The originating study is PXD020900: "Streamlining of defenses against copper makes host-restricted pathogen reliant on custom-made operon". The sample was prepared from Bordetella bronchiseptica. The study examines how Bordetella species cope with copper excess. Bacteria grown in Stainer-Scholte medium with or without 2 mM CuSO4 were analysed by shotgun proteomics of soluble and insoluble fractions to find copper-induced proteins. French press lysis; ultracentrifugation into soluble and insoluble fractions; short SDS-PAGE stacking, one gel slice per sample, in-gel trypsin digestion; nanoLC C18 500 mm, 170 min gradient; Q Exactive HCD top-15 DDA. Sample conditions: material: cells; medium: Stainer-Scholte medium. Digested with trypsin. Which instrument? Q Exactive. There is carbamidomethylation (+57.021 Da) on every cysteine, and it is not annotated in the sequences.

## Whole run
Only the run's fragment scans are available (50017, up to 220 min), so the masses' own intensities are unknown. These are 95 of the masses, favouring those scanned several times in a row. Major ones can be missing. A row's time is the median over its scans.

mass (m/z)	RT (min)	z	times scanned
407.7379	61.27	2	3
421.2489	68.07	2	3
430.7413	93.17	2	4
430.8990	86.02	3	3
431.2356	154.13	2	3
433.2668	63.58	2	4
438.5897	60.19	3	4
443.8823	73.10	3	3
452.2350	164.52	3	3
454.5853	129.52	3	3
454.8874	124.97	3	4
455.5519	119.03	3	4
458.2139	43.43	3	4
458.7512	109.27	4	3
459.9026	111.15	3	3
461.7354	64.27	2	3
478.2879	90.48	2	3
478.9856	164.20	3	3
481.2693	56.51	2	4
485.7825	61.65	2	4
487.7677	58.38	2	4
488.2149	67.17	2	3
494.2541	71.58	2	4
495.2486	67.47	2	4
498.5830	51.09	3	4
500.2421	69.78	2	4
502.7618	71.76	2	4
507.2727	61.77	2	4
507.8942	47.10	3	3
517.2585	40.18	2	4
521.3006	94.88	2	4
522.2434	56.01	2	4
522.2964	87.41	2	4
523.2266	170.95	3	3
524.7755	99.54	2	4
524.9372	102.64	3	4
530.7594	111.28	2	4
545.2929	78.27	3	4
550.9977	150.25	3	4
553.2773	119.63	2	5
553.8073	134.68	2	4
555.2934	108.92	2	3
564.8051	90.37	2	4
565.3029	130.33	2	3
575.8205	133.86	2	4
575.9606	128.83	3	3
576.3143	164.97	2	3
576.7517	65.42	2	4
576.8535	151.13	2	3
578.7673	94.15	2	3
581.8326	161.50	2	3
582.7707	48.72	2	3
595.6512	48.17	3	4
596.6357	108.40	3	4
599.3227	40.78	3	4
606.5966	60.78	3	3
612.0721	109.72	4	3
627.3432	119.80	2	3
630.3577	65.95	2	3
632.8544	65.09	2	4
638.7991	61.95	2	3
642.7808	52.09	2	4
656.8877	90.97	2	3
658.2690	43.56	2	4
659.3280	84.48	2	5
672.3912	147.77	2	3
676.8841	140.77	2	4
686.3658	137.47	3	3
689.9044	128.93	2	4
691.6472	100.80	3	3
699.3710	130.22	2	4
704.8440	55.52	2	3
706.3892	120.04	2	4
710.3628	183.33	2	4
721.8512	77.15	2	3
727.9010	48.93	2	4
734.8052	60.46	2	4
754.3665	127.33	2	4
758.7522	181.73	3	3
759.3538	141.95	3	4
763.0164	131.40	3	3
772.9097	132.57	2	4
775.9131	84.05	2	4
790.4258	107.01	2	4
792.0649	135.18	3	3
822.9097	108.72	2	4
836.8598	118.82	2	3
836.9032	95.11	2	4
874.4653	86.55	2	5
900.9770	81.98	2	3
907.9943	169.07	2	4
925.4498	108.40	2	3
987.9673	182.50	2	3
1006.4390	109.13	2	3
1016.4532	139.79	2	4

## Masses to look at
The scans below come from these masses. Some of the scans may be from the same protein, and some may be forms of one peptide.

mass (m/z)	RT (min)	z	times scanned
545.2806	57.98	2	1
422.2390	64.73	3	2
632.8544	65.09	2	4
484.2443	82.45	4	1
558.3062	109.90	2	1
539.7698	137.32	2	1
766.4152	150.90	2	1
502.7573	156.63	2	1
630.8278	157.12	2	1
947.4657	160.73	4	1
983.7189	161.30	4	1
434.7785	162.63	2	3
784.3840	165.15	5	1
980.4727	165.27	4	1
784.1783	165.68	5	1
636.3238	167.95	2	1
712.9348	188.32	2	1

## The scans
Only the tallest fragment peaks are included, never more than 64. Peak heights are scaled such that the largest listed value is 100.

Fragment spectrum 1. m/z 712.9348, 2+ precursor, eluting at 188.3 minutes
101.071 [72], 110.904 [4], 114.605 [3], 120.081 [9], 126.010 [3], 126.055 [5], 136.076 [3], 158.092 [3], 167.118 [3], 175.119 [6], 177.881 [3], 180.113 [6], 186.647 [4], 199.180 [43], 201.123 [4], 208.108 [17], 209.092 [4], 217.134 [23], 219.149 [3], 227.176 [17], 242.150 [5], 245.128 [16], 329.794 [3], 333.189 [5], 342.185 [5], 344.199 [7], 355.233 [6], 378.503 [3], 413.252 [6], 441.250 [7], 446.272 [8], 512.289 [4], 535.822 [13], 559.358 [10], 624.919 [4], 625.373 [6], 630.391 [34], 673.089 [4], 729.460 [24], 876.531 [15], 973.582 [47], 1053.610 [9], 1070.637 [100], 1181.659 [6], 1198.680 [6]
Matched peaks: {"y1 +R": 175.119, "y3 +AS": 333.189, "y4 +L": 446.272, "y5 +L": 559.358, "y6 +A": 630.391, "y7 +V": 729.460, "y8 +F": 876.531, "y9 +P": 973.582, "y10 +P": 1070.637, "y10 2+": 535.822, "y11 +Q": 1198.680, "b2 +LL": 227.176, "b3 +Q": 355.233, "y1-NH3": 158.092, "y2-NH3": 245.128, "y10-NH3": 1053.610, "y11-NH3": 1181.659, "a2": 199.180, "internal LQ": 242.150, "internal PFV": 344.199, "internal PPFV": 441.250, "internal PPFVA": 512.289, "internal PPFVAL": 625.373, "Q immonium": 101.071, "F immonium": 120.081}
Proposed peptides:
1. LLQPPFVALLASR (99%)
Protein: tRNA (guanine-N(7)-)-methyltransferase (trmB, Q7WQ22)

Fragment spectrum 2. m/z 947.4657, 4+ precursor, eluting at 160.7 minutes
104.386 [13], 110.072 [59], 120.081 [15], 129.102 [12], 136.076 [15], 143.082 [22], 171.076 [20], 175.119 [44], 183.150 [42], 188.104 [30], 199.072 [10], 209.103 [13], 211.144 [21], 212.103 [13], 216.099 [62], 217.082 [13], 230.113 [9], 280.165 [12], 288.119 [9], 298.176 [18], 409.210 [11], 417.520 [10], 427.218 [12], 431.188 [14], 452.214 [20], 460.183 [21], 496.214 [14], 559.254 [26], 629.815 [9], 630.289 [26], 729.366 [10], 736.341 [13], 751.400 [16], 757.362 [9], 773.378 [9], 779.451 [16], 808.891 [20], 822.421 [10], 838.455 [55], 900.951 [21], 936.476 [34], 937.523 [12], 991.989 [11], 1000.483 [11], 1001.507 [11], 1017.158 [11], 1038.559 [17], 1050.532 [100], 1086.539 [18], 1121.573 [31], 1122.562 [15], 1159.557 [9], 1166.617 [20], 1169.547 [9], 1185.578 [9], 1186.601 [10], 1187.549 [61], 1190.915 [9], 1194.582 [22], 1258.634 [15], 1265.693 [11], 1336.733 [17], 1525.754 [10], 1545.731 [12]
Matched peaks: {"y1 +R": 175.119, "y8": 838.455, "y10 +PD": 1050.532, "y11 +A": 1121.573, "y12 +H": 1258.634, "y12 2+": 629.815, "y15 +SAE": 1545.731, "y15 2+": 773.378, "y16 2+ +A": 808.891, "y18 2+ +AL": 900.951, "y19 2+ +A": 936.476, "y20 2+ +Q": 1000.483, "y22 2+ +AT": 1086.539, "y24 2+ +SE": 1194.582, "y31 3+": 1017.158, "b2 +NT": 216.099, "b4 +NT": 431.188, "b7 +PAH": 736.341, "b12": 1187.549, "y20-NH3 2+": 991.989, "y24-H2O 2+": 1185.578, "b2-NH3": 199.072, "b12-H2O": 1169.547, "a2": 188.104, "a12": 1159.557, "internal AA": 143.082, "internal PL-CO": 183.150, "internal AH": 209.103, "internal PL": 211.144, "internal TQ-H2O": 212.103, "internal SE": 217.082, "internal TQ": 230.113, "internal PLS-H2O": 280.165, "internal SEA": 288.119, "internal PLS": 298.176, "internal PLSE": 427.218, "internal PPEGA": 452.214, "H immonium": 110.072}
Proposed peptides:
1. NTNTPAHPPEGAPLSEATQAALASAEHAPDSPGATHIR picked at isotope +2 (90%)
Protein: tRNA (guanine-N(7)-)-methyltransferase (trmB, Q7WQ22)

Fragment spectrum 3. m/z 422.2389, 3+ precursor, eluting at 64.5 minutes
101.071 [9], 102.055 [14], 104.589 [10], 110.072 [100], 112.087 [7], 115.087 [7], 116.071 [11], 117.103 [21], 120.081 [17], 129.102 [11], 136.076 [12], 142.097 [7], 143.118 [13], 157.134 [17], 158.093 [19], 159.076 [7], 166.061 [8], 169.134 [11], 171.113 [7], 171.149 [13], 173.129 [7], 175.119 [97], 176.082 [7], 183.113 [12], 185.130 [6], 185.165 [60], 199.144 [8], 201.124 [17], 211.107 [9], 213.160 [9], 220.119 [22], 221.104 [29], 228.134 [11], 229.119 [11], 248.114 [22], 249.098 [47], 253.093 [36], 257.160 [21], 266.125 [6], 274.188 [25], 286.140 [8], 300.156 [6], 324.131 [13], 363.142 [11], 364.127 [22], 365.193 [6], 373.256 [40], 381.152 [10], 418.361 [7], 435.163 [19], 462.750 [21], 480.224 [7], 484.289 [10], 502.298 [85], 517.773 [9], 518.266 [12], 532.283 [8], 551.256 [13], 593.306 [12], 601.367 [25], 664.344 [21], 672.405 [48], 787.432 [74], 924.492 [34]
Matched peaks: {"y1 +R": 175.119, "y2 +V": 274.188, "y3 +V": 373.256, "y4 +E": 502.298, "y5 +V": 601.367, "y6 +A": 672.405, "y7 +D": 787.432, "y8 +H": 924.492, "y8 2+": 462.750, "b2 +IV": 213.160, "b5 +QHD": 593.306, "b6 +A": 664.344, "y1-NH3": 158.093, "y2-NH3": 257.160, "y4-H2O": 484.289, "y9-H2O 2+": 517.773, "y9-NH3 2+": 518.266, "a2": 185.165, "internal AV-CO": 143.118, "internal AV": 171.113, "internal VV-CO": 171.149, "internal VV": 199.144, "internal VE-CO": 201.124, "internal VE-H2O": 211.107, "internal VQ": 228.134, "internal VE": 229.119, "internal HD": 253.093, "internal QH": 266.125, "internal DAV": 286.140, "internal AVE": 300.156, "internal HDA": 324.131, "internal VQH": 365.193, "internal QHD": 381.152, "internal VQHD": 480.224, "Q immonium": 101.071, "E immonium": 102.055, "H immonium": 110.072, "R-NH3 immonium": 112.087}
Proposed peptides:
1. IVQHDAVEVVR (99%)
Protein: tRNA (guanine-N(7)-)-methyltransferase (trmB, Q7WQ22)

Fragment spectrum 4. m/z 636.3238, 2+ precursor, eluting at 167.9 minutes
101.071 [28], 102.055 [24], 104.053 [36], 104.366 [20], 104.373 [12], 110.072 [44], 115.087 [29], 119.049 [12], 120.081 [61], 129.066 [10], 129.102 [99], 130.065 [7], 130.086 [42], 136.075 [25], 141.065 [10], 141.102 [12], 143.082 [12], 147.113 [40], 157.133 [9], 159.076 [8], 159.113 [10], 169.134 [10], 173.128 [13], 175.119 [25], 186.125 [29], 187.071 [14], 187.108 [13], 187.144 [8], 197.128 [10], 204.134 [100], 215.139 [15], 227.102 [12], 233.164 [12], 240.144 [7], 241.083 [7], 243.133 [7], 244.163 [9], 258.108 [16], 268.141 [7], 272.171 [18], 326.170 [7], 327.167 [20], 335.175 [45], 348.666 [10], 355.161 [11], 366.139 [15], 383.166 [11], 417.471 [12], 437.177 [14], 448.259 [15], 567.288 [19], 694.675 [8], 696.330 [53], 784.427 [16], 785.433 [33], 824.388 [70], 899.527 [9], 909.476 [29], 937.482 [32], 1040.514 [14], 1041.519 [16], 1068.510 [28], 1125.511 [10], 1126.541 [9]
Matched peaks: {"y1 +K": 147.113, "y2 +G": 204.134, "y3 +M": 335.175, "y4 +L": 448.259, "b2 +[Gln->pyro-Glu]-QR": 268.141, "b3 +D": 383.166, "b5 +AL": 567.288, "b6 +E": 696.330, "b6 2+": 348.666, "b7 +Q": 824.388, "b8 +L": 937.482, "b9 +M": 1068.510, "y1-H2O": 129.102, "y1-NH3": 130.086, "y2-H2O": 186.125, "y2-NH3": 187.108, "b3-NH3": 366.139, "b4-NH3": 437.177, "a2": 240.144, "a8": 909.476, "a9": 1040.514, "internal DA-CO": 159.076, "internal DA": 187.071, "internal LE-CO": 215.139, "internal LE": 243.133, "internal EQ": 258.108, "Q immonium": 101.071, "E immonium": 102.055, "M immonium": 104.053, "a9 iso1": 1041.519}
Proposed peptides:
1. [Gln->pyro-Glu]-QRDALEQLMGK (99%)
Protein: tRNA (guanine-N(7)-)-methyltransferase (trmB, Q7WQ22)

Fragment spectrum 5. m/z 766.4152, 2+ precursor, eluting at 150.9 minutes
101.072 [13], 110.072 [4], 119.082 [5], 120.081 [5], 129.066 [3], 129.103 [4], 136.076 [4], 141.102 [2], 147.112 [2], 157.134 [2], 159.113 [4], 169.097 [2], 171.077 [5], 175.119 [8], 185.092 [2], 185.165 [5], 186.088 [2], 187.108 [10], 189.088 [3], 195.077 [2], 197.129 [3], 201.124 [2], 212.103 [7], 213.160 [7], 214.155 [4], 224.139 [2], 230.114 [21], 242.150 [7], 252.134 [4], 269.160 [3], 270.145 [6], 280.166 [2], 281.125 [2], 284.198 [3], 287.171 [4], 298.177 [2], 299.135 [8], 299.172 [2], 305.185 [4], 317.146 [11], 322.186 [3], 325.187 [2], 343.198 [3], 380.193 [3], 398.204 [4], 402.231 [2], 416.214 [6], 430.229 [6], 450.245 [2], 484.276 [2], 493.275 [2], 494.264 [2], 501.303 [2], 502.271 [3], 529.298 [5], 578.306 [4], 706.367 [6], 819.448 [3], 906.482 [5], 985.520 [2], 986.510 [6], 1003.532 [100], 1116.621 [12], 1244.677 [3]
Matched peaks: {"y1 +R": 175.119, "y2 +F": 322.186, "y3 +Q": 450.245, "y4 +Q": 578.306, "y5 +Q": 706.367, "y6 +L": 819.448, "y7 +S": 906.482, "y8 +P": 1003.532, "y8 2+": 502.271, "y9 +L": 1116.621, "y10 +Q": 1244.677, "b2 +VS": 187.108, "b4 +TQ": 416.214, "b5 +L": 529.298, "y8-H2O": 985.520, "y8-NH3": 986.510, "b2-H2O": 169.097, "b3-H2O": 270.145, "b4-H2O": 398.204, "a2": 159.113, "a5": 501.303, "internal ST-H2O": 171.077, "internal PS": 185.092, "internal ST": 189.088, "internal SL": 201.124, "internal TQ-H2O": 212.103, "internal QL-CO": 214.155, "internal TQ": 230.114, "internal QL": 242.150, "internal LPS-H2O": 280.166, "internal LPS": 298.177, "internal STQ-H2O": 299.135, "internal STQ": 317.146, "internal TQL-H2O": 325.187, "internal TQL": 343.198, "internal STQL": 430.229, "Q immonium": 101.072, "F immonium": 120.081}
Proposed peptides:
1. VSTQLPSLQQQFR (99%)
Protein: Transcriptional activator protein anr (L490_3137, A0ABR4RA31)

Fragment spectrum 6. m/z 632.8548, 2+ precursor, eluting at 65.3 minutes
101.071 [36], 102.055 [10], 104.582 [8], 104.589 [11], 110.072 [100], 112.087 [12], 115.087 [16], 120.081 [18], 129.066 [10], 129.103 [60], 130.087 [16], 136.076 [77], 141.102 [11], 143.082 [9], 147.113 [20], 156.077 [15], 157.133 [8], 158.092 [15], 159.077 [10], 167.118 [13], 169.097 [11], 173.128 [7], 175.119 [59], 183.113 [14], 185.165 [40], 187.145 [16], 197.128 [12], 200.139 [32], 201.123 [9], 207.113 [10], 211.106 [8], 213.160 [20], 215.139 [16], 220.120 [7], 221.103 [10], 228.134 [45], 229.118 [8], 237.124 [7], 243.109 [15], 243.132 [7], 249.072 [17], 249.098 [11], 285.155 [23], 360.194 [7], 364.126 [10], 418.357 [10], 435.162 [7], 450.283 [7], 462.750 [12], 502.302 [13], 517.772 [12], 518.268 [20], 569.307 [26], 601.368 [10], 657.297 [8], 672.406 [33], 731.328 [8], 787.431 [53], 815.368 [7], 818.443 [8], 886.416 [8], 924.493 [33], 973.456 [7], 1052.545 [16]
Same neutral mass as scan 3, in a different charge state. Shared peaks include that scan's b2, y1, y4, y5, y6, y7, y8 and y8 2+.
Matched peaks: {"y1 +R": 175.119, "y4 +EVV": 502.302, "y5 +V": 601.368, "y6 +A": 672.406, "y7 +D": 787.431, "y8 +H": 924.493, "y8 2+": 462.750, "y9 +Q": 1052.545, "b2 +IV": 213.160, "y1-NH3": 158.092, "y9-H2O 2+": 517.772, "y9-NH3 2+": 518.268, "a2": 185.165, "Q immonium": 101.071, "E immonium": 102.055, "H immonium": 110.072, "R-NH3 immonium": 112.087}
Proposed peptides:
1. IVQHDAVEVVR (99%)
Protein: tRNA (guanine-N(7)-)-methyltransferase (trmB, Q7WQ22)

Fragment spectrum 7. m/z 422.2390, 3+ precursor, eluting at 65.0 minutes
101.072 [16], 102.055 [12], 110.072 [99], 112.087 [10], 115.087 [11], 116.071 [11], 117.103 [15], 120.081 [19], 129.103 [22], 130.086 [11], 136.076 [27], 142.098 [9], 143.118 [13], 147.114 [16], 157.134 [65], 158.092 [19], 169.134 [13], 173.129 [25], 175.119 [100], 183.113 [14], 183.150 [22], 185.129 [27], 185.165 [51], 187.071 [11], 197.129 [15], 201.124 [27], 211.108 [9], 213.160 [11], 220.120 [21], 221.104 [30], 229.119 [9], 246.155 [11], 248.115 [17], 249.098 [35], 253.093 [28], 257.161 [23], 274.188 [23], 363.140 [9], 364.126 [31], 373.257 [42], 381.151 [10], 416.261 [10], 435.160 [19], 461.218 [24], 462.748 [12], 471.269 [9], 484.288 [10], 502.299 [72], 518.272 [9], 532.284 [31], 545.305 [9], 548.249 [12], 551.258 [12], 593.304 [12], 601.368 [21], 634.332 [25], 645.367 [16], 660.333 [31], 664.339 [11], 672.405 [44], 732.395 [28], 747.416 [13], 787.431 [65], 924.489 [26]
The same neutral mass as scan 6, in a different charge state and at about the same time. Shared peaks include scan 6's b2, y1, y4, y5, y6, y7, y8 and y8 2+.
Matched peaks: {"y1 +R": 175.119, "y2 +V": 274.188, "y3 +V": 373.257, "y4 +E": 502.299, "y5 +V": 601.368, "y6 +A": 672.405, "y7 +D": 787.431, "y8 +H": 924.489, "y8 2+": 462.748, "b2 +IV": 213.160, "b5 +QHD": 593.304, "b6 +A": 664.339, "y1-NH3": 158.092, "y2-NH3": 257.161, "y4-H2O": 484.288, "a2": 185.165, "internal DA": 187.071, "internal VE-CO": 201.124, "internal VE-H2O": 211.108, "internal VE": 229.119, "internal HD": 253.093, "internal QHD": 381.151, "Q immonium": 101.072, "E immonium": 102.055, "H immonium": 110.072, "R-NH3 immonium": 112.087}
Proposed peptides:
1. IVQHDAVEVVR (99%)
Protein: tRNA (guanine-N(7)-)-methyltransferase (trmB, Q7WQ22)

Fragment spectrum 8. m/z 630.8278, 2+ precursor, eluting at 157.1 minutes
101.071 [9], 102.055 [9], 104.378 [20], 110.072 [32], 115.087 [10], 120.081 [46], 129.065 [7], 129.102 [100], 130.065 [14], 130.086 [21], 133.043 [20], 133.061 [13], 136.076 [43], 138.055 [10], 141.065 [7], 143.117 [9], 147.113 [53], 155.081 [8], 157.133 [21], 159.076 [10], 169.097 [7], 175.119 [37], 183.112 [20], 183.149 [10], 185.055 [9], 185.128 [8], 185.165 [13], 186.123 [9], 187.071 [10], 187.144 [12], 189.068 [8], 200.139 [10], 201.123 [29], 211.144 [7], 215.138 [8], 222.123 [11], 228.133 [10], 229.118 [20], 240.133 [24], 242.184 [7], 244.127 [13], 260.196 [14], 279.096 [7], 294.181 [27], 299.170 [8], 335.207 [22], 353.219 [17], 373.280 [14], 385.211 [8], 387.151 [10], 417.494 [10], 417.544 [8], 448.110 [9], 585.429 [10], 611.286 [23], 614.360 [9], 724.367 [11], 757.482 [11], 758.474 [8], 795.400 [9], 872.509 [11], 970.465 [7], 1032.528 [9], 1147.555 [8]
Matched peaks: {"y1 +K": 147.113, "y2 +L": 260.196, "y3 +L": 373.280, "y5 +VI": 585.429, "y7 +GD": 757.482, "y8 +D": 872.509, "y9 +C": 1032.528, "y10 +D": 1147.555, "b2 +LD": 229.118, "y1-H2O": 129.102, "y1-NH3": 130.086, "y2-H2O": 242.184, "a2": 201.123, "C(cam) immonium": 133.043}
Proposed peptides:
1. LDCDGDVILLK (99%)
Protein: Phosphoribosyl-AMP cyclohydrolase (hisI, Q7WDX8)

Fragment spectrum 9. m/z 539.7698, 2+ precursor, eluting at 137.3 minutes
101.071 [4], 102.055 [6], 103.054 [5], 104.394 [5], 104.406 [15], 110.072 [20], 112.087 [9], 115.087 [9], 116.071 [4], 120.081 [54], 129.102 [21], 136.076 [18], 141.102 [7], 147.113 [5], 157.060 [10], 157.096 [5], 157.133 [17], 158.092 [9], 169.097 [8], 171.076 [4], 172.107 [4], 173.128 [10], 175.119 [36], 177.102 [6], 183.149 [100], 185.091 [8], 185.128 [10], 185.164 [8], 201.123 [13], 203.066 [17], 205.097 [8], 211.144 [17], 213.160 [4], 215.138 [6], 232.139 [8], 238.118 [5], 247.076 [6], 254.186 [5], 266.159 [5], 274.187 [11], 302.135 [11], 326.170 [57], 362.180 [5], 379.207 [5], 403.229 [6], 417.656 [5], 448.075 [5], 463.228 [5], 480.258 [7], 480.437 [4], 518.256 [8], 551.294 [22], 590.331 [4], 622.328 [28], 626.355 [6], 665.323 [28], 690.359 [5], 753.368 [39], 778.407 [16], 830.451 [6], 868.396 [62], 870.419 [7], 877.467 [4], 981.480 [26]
Matched peaks: {"y1 +R": 175.119, "y2 +G": 232.139, "y3 +F": 379.207, "y4 +T": 480.258, "y5 +A": 551.294, "y6 +A": 622.328, "y7 +M": 753.368, "y8 +D": 868.396, "y9 +L": 981.480, "b2 +PL": 211.144, "b3 +D": 326.170, "y1-NH3": 158.092, "y3-NH3": 362.180, "y4-NH3": 463.228, "a2": 183.149, "internal FG-CO": 177.102, "internal FG": 205.097, "internal DM": 247.076, "R-NH3 immonium": 112.087, "F immonium": 120.081}
Proposed peptides:
1. PLDMAATFGR (99%)
Protein: tRNA (guanine-N(7)-)-methyltransferase (trmB, Q7WQ22)

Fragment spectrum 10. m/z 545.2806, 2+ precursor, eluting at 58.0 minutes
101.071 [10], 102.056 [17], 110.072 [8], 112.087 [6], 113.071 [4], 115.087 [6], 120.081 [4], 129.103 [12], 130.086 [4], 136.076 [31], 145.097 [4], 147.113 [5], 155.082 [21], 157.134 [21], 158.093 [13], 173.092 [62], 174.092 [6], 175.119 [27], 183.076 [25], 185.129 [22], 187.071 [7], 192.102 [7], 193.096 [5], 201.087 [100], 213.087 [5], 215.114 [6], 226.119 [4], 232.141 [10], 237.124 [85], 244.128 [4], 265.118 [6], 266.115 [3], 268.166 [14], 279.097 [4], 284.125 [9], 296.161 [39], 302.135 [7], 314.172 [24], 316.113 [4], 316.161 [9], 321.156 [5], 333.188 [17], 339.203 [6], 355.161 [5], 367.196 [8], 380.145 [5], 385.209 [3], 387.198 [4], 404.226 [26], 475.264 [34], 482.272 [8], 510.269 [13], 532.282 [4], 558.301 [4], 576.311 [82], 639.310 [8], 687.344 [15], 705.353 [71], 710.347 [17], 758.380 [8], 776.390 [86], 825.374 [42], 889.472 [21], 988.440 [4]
Matched peaks: {"y1 +R": 175.119, "y2 +G": 232.141, "y3 +T": 333.188, "y4 +A": 404.226, "y5 +A": 475.264, "y6 +T": 576.311, "y7 +E": 705.353, "y8 +A": 776.390, "y9 +L": 889.472, "b2 +EA": 201.087, "b3 +L": 314.172, "b4 +A": 385.209, "y1-NH3": 158.093, "y2-NH3": 215.114, "y3-NH3": 316.161, "y4-NH3": 387.198, "y6-H2O": 558.301, "y7-H2O": 687.344, "y8-H2O": 758.380, "b2-H2O": 183.076, "b3-H2O": 296.161, "b4-H2O": 367.196, "a1": 102.056, "a2": 173.092, "internal AL-CO": 157.134, "internal AL": 185.129, "internal TAA-H2O": 226.119, "internal TAA": 244.128, "internal AET-H2O": 284.125, "internal AET": 302.135, "R-NH3 immonium": 112.087}
Proposed peptides:
1. EALAETAATGR (99%)
Protein: Phosphoribosyl-AMP cyclohydrolase (hisI, Q7WDX8)

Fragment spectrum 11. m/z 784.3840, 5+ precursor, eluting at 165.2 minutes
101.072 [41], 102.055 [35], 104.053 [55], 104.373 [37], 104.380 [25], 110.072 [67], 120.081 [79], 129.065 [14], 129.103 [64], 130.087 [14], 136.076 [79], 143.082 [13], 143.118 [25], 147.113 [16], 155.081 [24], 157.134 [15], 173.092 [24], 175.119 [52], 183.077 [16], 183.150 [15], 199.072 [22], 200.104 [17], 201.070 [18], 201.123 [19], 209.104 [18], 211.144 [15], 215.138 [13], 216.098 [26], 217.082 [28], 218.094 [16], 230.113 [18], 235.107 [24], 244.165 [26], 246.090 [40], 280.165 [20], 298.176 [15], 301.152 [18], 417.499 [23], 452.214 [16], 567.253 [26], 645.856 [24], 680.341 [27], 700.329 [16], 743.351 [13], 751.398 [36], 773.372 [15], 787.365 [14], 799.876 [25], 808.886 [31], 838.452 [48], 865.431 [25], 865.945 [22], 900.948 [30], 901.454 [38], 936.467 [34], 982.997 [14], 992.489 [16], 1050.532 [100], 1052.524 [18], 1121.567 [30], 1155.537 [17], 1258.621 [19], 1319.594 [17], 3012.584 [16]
Matched peaks: {"y1 +R": 175.119, "y8": 838.452, "y10 +PD": 1050.532, "y11 +A": 1121.567, "y12 +H": 1258.621, "y15 2+ +SAE": 773.372, "y16 2+ +A": 808.886, "y17 2+ +L": 865.431, "y18 2+ +A": 900.948, "y19 2+ +A": 936.467, "b2 +MN": 246.090, "b16-NH3 2+": 799.876, "a2": 218.094, "internal ASA": 230.113, "internal PLS-H2O": 280.165, "internal PLS": 298.176, "internal ATQ": 301.152, "internal PPEGA": 452.214, "Q immonium": 101.072, "E immonium": 102.055, "M immonium": 104.053, "H immonium": 110.072, "y18 2+ iso1": 901.454}
Proposed peptides:
1. MNTNTPAHPPEGAPLSEATQAALASAEHAPDSPGATHIR picked at isotope +2 (80%)
2. MNTN[Deamidated]TPAHPPEGAPLSEATQAALASAEHAPDSPGATHIR picked at isotope +1 (5%)
Protein: tRNA (guanine-N(7)-)-methyltransferase (trmB, Q7WQ22)

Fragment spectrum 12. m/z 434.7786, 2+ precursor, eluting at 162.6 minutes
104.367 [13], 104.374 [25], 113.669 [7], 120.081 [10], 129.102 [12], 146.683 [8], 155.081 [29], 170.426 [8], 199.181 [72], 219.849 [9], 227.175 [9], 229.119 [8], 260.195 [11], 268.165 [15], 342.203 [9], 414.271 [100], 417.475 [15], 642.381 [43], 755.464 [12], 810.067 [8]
Matched peaks: {"y2 +LK": 260.195, "y4 +PG": 414.271, "y6 +DL": 642.381, "y7 +I": 755.464, "b2 +LI": 227.175, "b3 +D": 342.203, "y1-H2O": 129.102, "a2": 199.181, "internal PG": 155.081, "internal ID": 229.119, "internal LPG": 268.165}
Proposed peptides:
1. LIDLPGLK (99%)
Protein: Transcriptional activator protein anr (L490_3137, A0ABR4RA31)

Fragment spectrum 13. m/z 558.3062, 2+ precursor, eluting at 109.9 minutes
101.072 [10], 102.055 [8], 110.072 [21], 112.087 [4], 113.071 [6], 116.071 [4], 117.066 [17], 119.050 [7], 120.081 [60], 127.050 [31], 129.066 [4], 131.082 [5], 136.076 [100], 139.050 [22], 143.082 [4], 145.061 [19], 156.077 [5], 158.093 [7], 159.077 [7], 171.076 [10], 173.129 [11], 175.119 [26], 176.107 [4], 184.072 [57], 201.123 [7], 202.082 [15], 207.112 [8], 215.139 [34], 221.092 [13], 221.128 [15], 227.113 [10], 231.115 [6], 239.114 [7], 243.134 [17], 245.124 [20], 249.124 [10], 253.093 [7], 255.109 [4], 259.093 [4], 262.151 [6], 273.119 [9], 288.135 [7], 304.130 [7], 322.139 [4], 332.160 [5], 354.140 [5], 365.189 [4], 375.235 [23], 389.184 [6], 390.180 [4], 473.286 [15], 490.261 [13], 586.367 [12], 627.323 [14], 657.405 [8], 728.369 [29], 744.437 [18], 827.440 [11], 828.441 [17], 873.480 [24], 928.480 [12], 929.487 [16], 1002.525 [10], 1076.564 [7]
Matched peaks: {"y1 +R": 175.119, "y4 +ANL": 473.286, "y5 +I": 586.367, "y6 +A": 657.405, "y7 +S": 744.437, "y8 +E": 873.480, "y9 +E": 1002.525, "b2 +IE": 243.134, "y1-NH3": 158.093, "a2": 215.139, "E immonium": 102.055, "R-NH3 immonium": 112.087}
Proposed peptides:
1. IEESAIANLR (99%)
Protein: tRNA (guanine-N(7)-)-methyltransferase (trmB, Q7WQ22)
Probable co-eluting peptide: GSGAYGTFTVTHDISR [z=3] - b2 145.061, b3 202.082, y2 262.151, b4 273.119, y3 375.235, y4 490.261, y5 627.323, y6 728.369, y7 827.440, y8 928.480

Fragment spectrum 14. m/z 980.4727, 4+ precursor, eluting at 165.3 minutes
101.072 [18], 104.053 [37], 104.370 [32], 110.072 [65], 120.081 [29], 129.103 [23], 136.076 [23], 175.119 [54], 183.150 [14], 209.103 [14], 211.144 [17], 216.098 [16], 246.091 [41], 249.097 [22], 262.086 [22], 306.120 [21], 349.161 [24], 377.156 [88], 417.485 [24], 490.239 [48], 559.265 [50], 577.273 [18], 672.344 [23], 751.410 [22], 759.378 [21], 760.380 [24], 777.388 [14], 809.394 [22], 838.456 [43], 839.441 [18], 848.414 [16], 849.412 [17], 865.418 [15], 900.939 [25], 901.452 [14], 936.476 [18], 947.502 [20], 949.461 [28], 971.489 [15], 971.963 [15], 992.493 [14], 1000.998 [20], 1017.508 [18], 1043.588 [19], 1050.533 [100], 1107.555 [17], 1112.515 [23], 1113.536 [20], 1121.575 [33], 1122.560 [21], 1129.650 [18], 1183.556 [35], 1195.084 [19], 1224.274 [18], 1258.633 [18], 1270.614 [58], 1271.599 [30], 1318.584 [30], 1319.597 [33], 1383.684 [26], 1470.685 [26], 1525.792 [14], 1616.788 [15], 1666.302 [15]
Matched peaks: {"y1 +R": 175.119, "y7": 751.410, "y8 +S": 838.456, "y10 +PD": 1050.533, "y11 +A": 1121.575, "y12 +H": 1258.633, "y16": 1616.788, "y18 2+ +AL": 900.939, "y19 2+ +A": 936.476, "y20 2+ +Q[Deamidated]": 1000.998, "y24 2+": 1195.084, "y31 3+": 1017.508, "b2 +MN": 246.091, "b13": 1318.584, "y20-NH3 2+": 992.493, "M immonium": 104.053, "H immonium": 110.072, "b13 iso1": 1319.597}
Proposed peptides:
1. MNTNTPAHPPEGAPLSEATQ[Deamidated]AALASAEHAPDSPGATHIR picked at isotope +2 (55%)
2. MNTNTPAHPPEGAPLSEATQAALASAEHAPDSPGATHIR picked at isotope +3 (30%)
Protein: tRNA (guanine-N(7)-)-methyltransferase (trmB, Q7WQ22)

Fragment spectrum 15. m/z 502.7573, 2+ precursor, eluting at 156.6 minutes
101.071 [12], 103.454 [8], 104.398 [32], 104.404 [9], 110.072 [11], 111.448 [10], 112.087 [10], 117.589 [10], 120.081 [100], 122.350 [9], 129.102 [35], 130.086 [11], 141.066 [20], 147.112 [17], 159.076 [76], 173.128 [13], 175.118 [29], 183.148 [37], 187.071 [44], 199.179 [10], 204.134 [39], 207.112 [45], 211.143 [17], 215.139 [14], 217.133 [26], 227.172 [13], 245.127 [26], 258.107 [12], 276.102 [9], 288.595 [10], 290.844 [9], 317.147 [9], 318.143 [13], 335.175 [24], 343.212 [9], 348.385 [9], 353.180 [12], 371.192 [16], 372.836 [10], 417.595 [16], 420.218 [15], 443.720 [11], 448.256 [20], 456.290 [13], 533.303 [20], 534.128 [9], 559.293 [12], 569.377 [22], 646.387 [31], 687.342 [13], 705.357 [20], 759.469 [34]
Against scan 4, this peptide measures about 267.13 Da lighter. Recurring here: that scan's y1, y2, y3 and y4.
Matched peaks: {"y1 +K": 147.112, "y2 +G": 204.134, "y3 +M": 335.175, "y4 +L": 448.256, "y6 +EQ": 705.357, "y6 2+": 353.180, "b2 +DA": 187.071, "y1-H2O": 129.102, "y1-NH3": 130.086, "y3-NH3": 318.143, "y5-NH3": 559.293, "y6-H2O": 687.342, "a2": 159.076, "internal LEQ": 371.192, "Q immonium": 101.071}
Proposed peptides:
1. DALEQLMGK (99%)
Protein: tRNA (guanine-N(7)-)-methyltransferase (trmB, Q7WQ22)
Probable co-eluting peptide: FPIILTSGR [z=2] - y1 175.118, b2 245.127, y4 420.218, y5 533.303, y6 646.387, y7 759.469

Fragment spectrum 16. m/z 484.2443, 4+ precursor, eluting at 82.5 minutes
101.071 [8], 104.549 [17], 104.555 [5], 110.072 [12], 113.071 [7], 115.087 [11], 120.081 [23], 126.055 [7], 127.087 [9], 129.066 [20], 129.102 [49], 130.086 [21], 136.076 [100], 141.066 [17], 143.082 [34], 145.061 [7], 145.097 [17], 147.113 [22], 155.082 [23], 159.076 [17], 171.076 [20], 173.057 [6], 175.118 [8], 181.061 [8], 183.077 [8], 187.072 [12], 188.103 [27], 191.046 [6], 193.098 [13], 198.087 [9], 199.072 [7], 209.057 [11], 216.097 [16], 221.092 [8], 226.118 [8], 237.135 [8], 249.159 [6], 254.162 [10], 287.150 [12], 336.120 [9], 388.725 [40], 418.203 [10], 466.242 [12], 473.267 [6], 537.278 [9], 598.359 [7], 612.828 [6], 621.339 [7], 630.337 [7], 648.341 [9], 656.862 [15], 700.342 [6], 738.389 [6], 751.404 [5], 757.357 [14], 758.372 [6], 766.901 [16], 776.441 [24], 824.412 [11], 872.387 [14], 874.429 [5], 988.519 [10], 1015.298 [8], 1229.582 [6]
Matched peaks: {"y1 +K": 147.113, "y4 +PQT": 473.267, "y6 +FR": 776.441, "y6 2+": 388.725, "y8 +PD": 988.519, "y10 2+ +PR": 621.339, "y11 2+ +A": 656.862, "y12 2+ +Y": 738.389, "y13 2+ +G": 766.901, "y14 2+ +D": 824.412, "b2 +NT": 216.097, "y1-H2O": 129.102, "y1-NH3": 130.086, "y10-NH3 2+": 612.828, "y11-NH3 2+": 648.341, "b2-H2O": 198.087, "b2-NH3": 199.072, "a2": 188.103, "internal DG-CO": 145.061, "internal AD-CO": 159.076, "internal DG": 173.057, "internal AD": 187.072, "internal GY-CO": 193.098, "internal GY": 221.092, "internal PQ": 226.118, "internal PR": 254.162, "internal DGY": 336.120, "internal PRPD": 466.242, "Q immonium": 101.071, "F immonium": 120.081, "Y immonium": 136.076}
Proposed peptides:
1. NTADGYAPRPDFRPQTK (99%)
Protein: tRNA (guanine-N(7)-)-methyltransferase (trmB, Q7WQ22)

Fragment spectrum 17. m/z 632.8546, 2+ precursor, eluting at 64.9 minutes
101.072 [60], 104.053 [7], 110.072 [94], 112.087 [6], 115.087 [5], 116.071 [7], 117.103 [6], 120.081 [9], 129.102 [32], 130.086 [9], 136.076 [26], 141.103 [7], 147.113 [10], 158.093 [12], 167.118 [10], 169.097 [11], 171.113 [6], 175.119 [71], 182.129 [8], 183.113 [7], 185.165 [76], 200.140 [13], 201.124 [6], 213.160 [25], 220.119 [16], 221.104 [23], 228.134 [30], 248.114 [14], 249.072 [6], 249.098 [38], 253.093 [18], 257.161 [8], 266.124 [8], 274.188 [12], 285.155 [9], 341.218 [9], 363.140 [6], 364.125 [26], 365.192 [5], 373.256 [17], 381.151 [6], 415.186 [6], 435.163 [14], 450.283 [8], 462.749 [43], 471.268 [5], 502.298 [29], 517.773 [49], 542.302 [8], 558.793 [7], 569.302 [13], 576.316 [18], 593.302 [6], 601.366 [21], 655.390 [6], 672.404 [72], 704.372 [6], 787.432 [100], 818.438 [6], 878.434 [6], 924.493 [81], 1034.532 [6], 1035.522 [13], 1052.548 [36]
Same neutral mass as scan 3, at another charge and at about the same time. Shared peaks include scan 3's y2, y3, y4, y5, y6, y7, y8 and y8 2+.
Matched peaks: {"y1 +R": 175.119, "y2 +V": 274.188, "y3 +V": 373.256, "y4 +E": 502.298, "y5 +V": 601.366, "y6 +A": 672.404, "y7 +D": 787.432, "y8 +H": 924.493, "y8 2+": 462.749, "y9 +Q": 1052.548, "y10 2+ +V": 576.316, "b2 +IV": 213.160, "b3 +Q": 341.218, "b5 +HD": 593.302, "y1-NH3": 158.093, "y2-NH3": 257.161, "y9-H2O": 1034.532, "y9-NH3": 1035.522, "y9-H2O 2+": 517.773, "a2": 185.165, "internal AV": 171.113, "internal VQ-CO": 200.140, "internal VQ": 228.134, "internal HD": 253.093, "internal QH": 266.124, "internal VQH": 365.192, "internal QHD": 381.151, "internal DAVE": 415.186, "Q immonium": 101.072, "H immonium": 110.072, "R-NH3 immonium": 112.087}
Proposed peptides:
1. IVQHDAVEVVR (99%)
Protein: tRNA (guanine-N(7)-)-methyltransferase (trmB, Q7WQ22)

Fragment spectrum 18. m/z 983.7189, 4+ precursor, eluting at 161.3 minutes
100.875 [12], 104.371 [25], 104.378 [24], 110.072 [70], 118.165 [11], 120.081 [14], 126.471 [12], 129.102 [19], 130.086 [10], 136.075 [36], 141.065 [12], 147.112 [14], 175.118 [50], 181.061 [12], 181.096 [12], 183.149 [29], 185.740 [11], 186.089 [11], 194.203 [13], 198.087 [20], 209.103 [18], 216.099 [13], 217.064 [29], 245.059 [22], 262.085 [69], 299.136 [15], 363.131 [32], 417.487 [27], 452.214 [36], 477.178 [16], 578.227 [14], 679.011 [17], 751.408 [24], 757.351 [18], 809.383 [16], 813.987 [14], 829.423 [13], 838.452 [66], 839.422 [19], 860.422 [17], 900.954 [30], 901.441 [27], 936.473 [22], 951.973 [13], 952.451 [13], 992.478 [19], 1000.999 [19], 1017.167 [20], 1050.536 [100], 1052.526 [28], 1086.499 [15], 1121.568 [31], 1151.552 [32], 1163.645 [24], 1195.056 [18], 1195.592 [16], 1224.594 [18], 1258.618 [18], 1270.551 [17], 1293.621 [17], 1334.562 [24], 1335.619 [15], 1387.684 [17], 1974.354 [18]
Matched peaks: {"y1 +R": 175.118, "y7": 751.408, "y8 +S": 838.452, "y10 +PD": 1050.536, "y11 +A": 1121.568, "y12 +H": 1258.618, "y13 +E": 1387.684, "y18 2+": 900.954, "y19 2+ +A": 936.473, "y29 3+": 952.451, "y31 3+ +PP": 1017.167, "b2 +M[Oxidation]N": 262.085, "b3 +T": 363.131, "b4 +N": 477.178, "b5 +T": 578.227, "b13": 1334.562, "b2-CH4SO": 198.087, "b2-NH3": 245.059, "b3-CH4SO": 299.136, "internal AH": 209.103, "internal NT": 216.099, "internal PPEGA": 452.214, "H immonium": 110.072}
Proposed peptides:
1. M[Oxidation]NTNTPAHPPEGAPLSEATQAALASAEHAPDSPGATHIR (90%)
Protein: tRNA (guanine-N(7)-)-methyltransferase (trmB, Q7WQ22)

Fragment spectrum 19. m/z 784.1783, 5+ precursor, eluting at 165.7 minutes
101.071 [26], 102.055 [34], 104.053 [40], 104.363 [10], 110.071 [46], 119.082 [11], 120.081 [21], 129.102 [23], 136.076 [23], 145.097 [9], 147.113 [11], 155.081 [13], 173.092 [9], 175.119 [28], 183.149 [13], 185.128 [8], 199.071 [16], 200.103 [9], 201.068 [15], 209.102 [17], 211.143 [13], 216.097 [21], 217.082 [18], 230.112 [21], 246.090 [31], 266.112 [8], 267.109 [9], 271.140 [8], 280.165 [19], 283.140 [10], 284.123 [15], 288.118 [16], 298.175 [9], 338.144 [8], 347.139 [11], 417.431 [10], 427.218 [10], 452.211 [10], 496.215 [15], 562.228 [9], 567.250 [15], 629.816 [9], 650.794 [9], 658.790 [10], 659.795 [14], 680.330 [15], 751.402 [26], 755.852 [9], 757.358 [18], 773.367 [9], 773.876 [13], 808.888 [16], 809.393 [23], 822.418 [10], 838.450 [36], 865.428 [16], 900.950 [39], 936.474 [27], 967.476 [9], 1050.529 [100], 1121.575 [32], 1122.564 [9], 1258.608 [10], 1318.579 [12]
Matched peaks: {"y1 +R": 175.119, "y8": 838.450, "y10 +PD": 1050.529, "y11 +A": 1121.575, "y12 +H": 1258.608, "y12 2+": 629.816, "y15 2+ +SAE": 773.367, "y16 2+ +A": 808.888, "y17 2+ +L": 865.428, "y18 2+ +A": 900.950, "y19 2+ +A": 936.474, "b2 +MN": 246.090, "b3 +T": 347.139, "b5 +NT": 562.228, "b13": 1318.579, "b13 2+": 659.795, "b13-H2O 2+": 650.794, "b15-H2O 2+": 755.852, "internal AT-CO": 145.097, "internal PG": 155.081, "internal AT": 173.092, "internal PL-CO": 183.149, "internal AL": 185.128, "internal SE-H2O": 199.071, "internal QA": 200.103, "internal AH": 209.102, "internal PL": 211.143, "internal NT": 216.097, "internal SE": 217.082, "internal TQ": 230.112, "internal PEG-H2O": 266.112, "internal EH": 267.109, "internal QAA": 271.140, "internal PLS-H2O": 280.165, "internal PEG": 284.123, "internal SEA": 288.118, "internal PLS": 298.175, "internal AEH": 338.144, "internal PLSE": 427.218, "internal PPEGA": 452.211, "Q immonium": 101.071, "E immonium": 102.055, "M immonium": 104.053, "H immonium": 110.071, "y15 2+ iso1": 773.876, "y16 2+ iso1": 809.393}
Proposed peptides:
1. MNTNTPAHPPEGAPLSEATQAALASAEHAPDSPGATHIR picked at isotope +1 (85%)
2. MNTNTPAHPPEGAPLSEATQ[Deamidated]AALASAEHAPDSPGATHIR (5%)
Protein: tRNA (guanine-N(7)-)-methyltransferase (trmB, Q7WQ22)

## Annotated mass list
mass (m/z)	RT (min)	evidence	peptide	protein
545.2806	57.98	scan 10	EALAETAATGR	hisI
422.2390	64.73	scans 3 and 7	IVQHDAVEVVR	trmB
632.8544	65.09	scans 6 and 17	IVQHDAVEVVR	trmB
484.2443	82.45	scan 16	NTADGYAPRPDFRPQTK	trmB
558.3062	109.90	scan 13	IEESAIANLR	trmB
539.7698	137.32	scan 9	PLDMAATFGR	trmB
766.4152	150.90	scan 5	VSTQLPSLQQQFR	Transcriptional activator protein anr (A0ABR4RA31)
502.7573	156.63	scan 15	DALEQLMGK	trmB
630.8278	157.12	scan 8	LDCDGDVILLK	hisI
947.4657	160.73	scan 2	NTNTPAHPPEGAPLSEATQAALASAEHAPDSPGATHIR picked at isotope +2	trmB
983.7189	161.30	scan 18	M[Oxidation]NTNTPAHPPEGAPLSEATQAALASAEHAPDSPGATHIR	trmB
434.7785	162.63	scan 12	LIDLPGLK	Transcriptional activator protein anr (A0ABR4RA31)
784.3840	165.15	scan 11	MNTNTPAHPPEGAPLSEATQAALASAEHAPDSPGATHIR picked at isotope +2 (uncertain)	trmB
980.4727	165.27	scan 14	MNTNTPAHPPEGAPLSEATQ[Deamidated]AALASAEHAPDSPGATHIR picked at isotope +2 (uncertain)	trmB
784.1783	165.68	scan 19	MNTNTPAHPPEGAPLSEATQAALASAEHAPDSPGATHIR picked at isotope +1	trmB
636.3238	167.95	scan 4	[Gln->pyro-Glu]-QRDALEQLMGK	trmB
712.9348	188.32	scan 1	LLQPPFVALLASR	trmB

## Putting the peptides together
- Scans 1, 2, 3, 4, 6, 7, 9, 11, 13, 14, 15, 16, 17, 18 and 19: 9 peptides of tRNA (guanine-N(7)-)-methyltransferase (trmB, Q7WQ22). These scans cover residues 1-39, 52-62, 71-80, 125-145, 174-186 and 218-234 of its 254 residues.
- Scans 5 and 12: 2 peptides of Transcriptional activator protein anr (L490_3137, A0ABR4RA31). These scans cover residues 143-155 and 244-251 of its 259 residues.
- Scans 8 and 10: 2 peptides of Phosphoribosyl-AMP cyclohydrolase (hisI, Q7WDX8). These scans cover residues 40-50 and 79-89 of its 134 residues.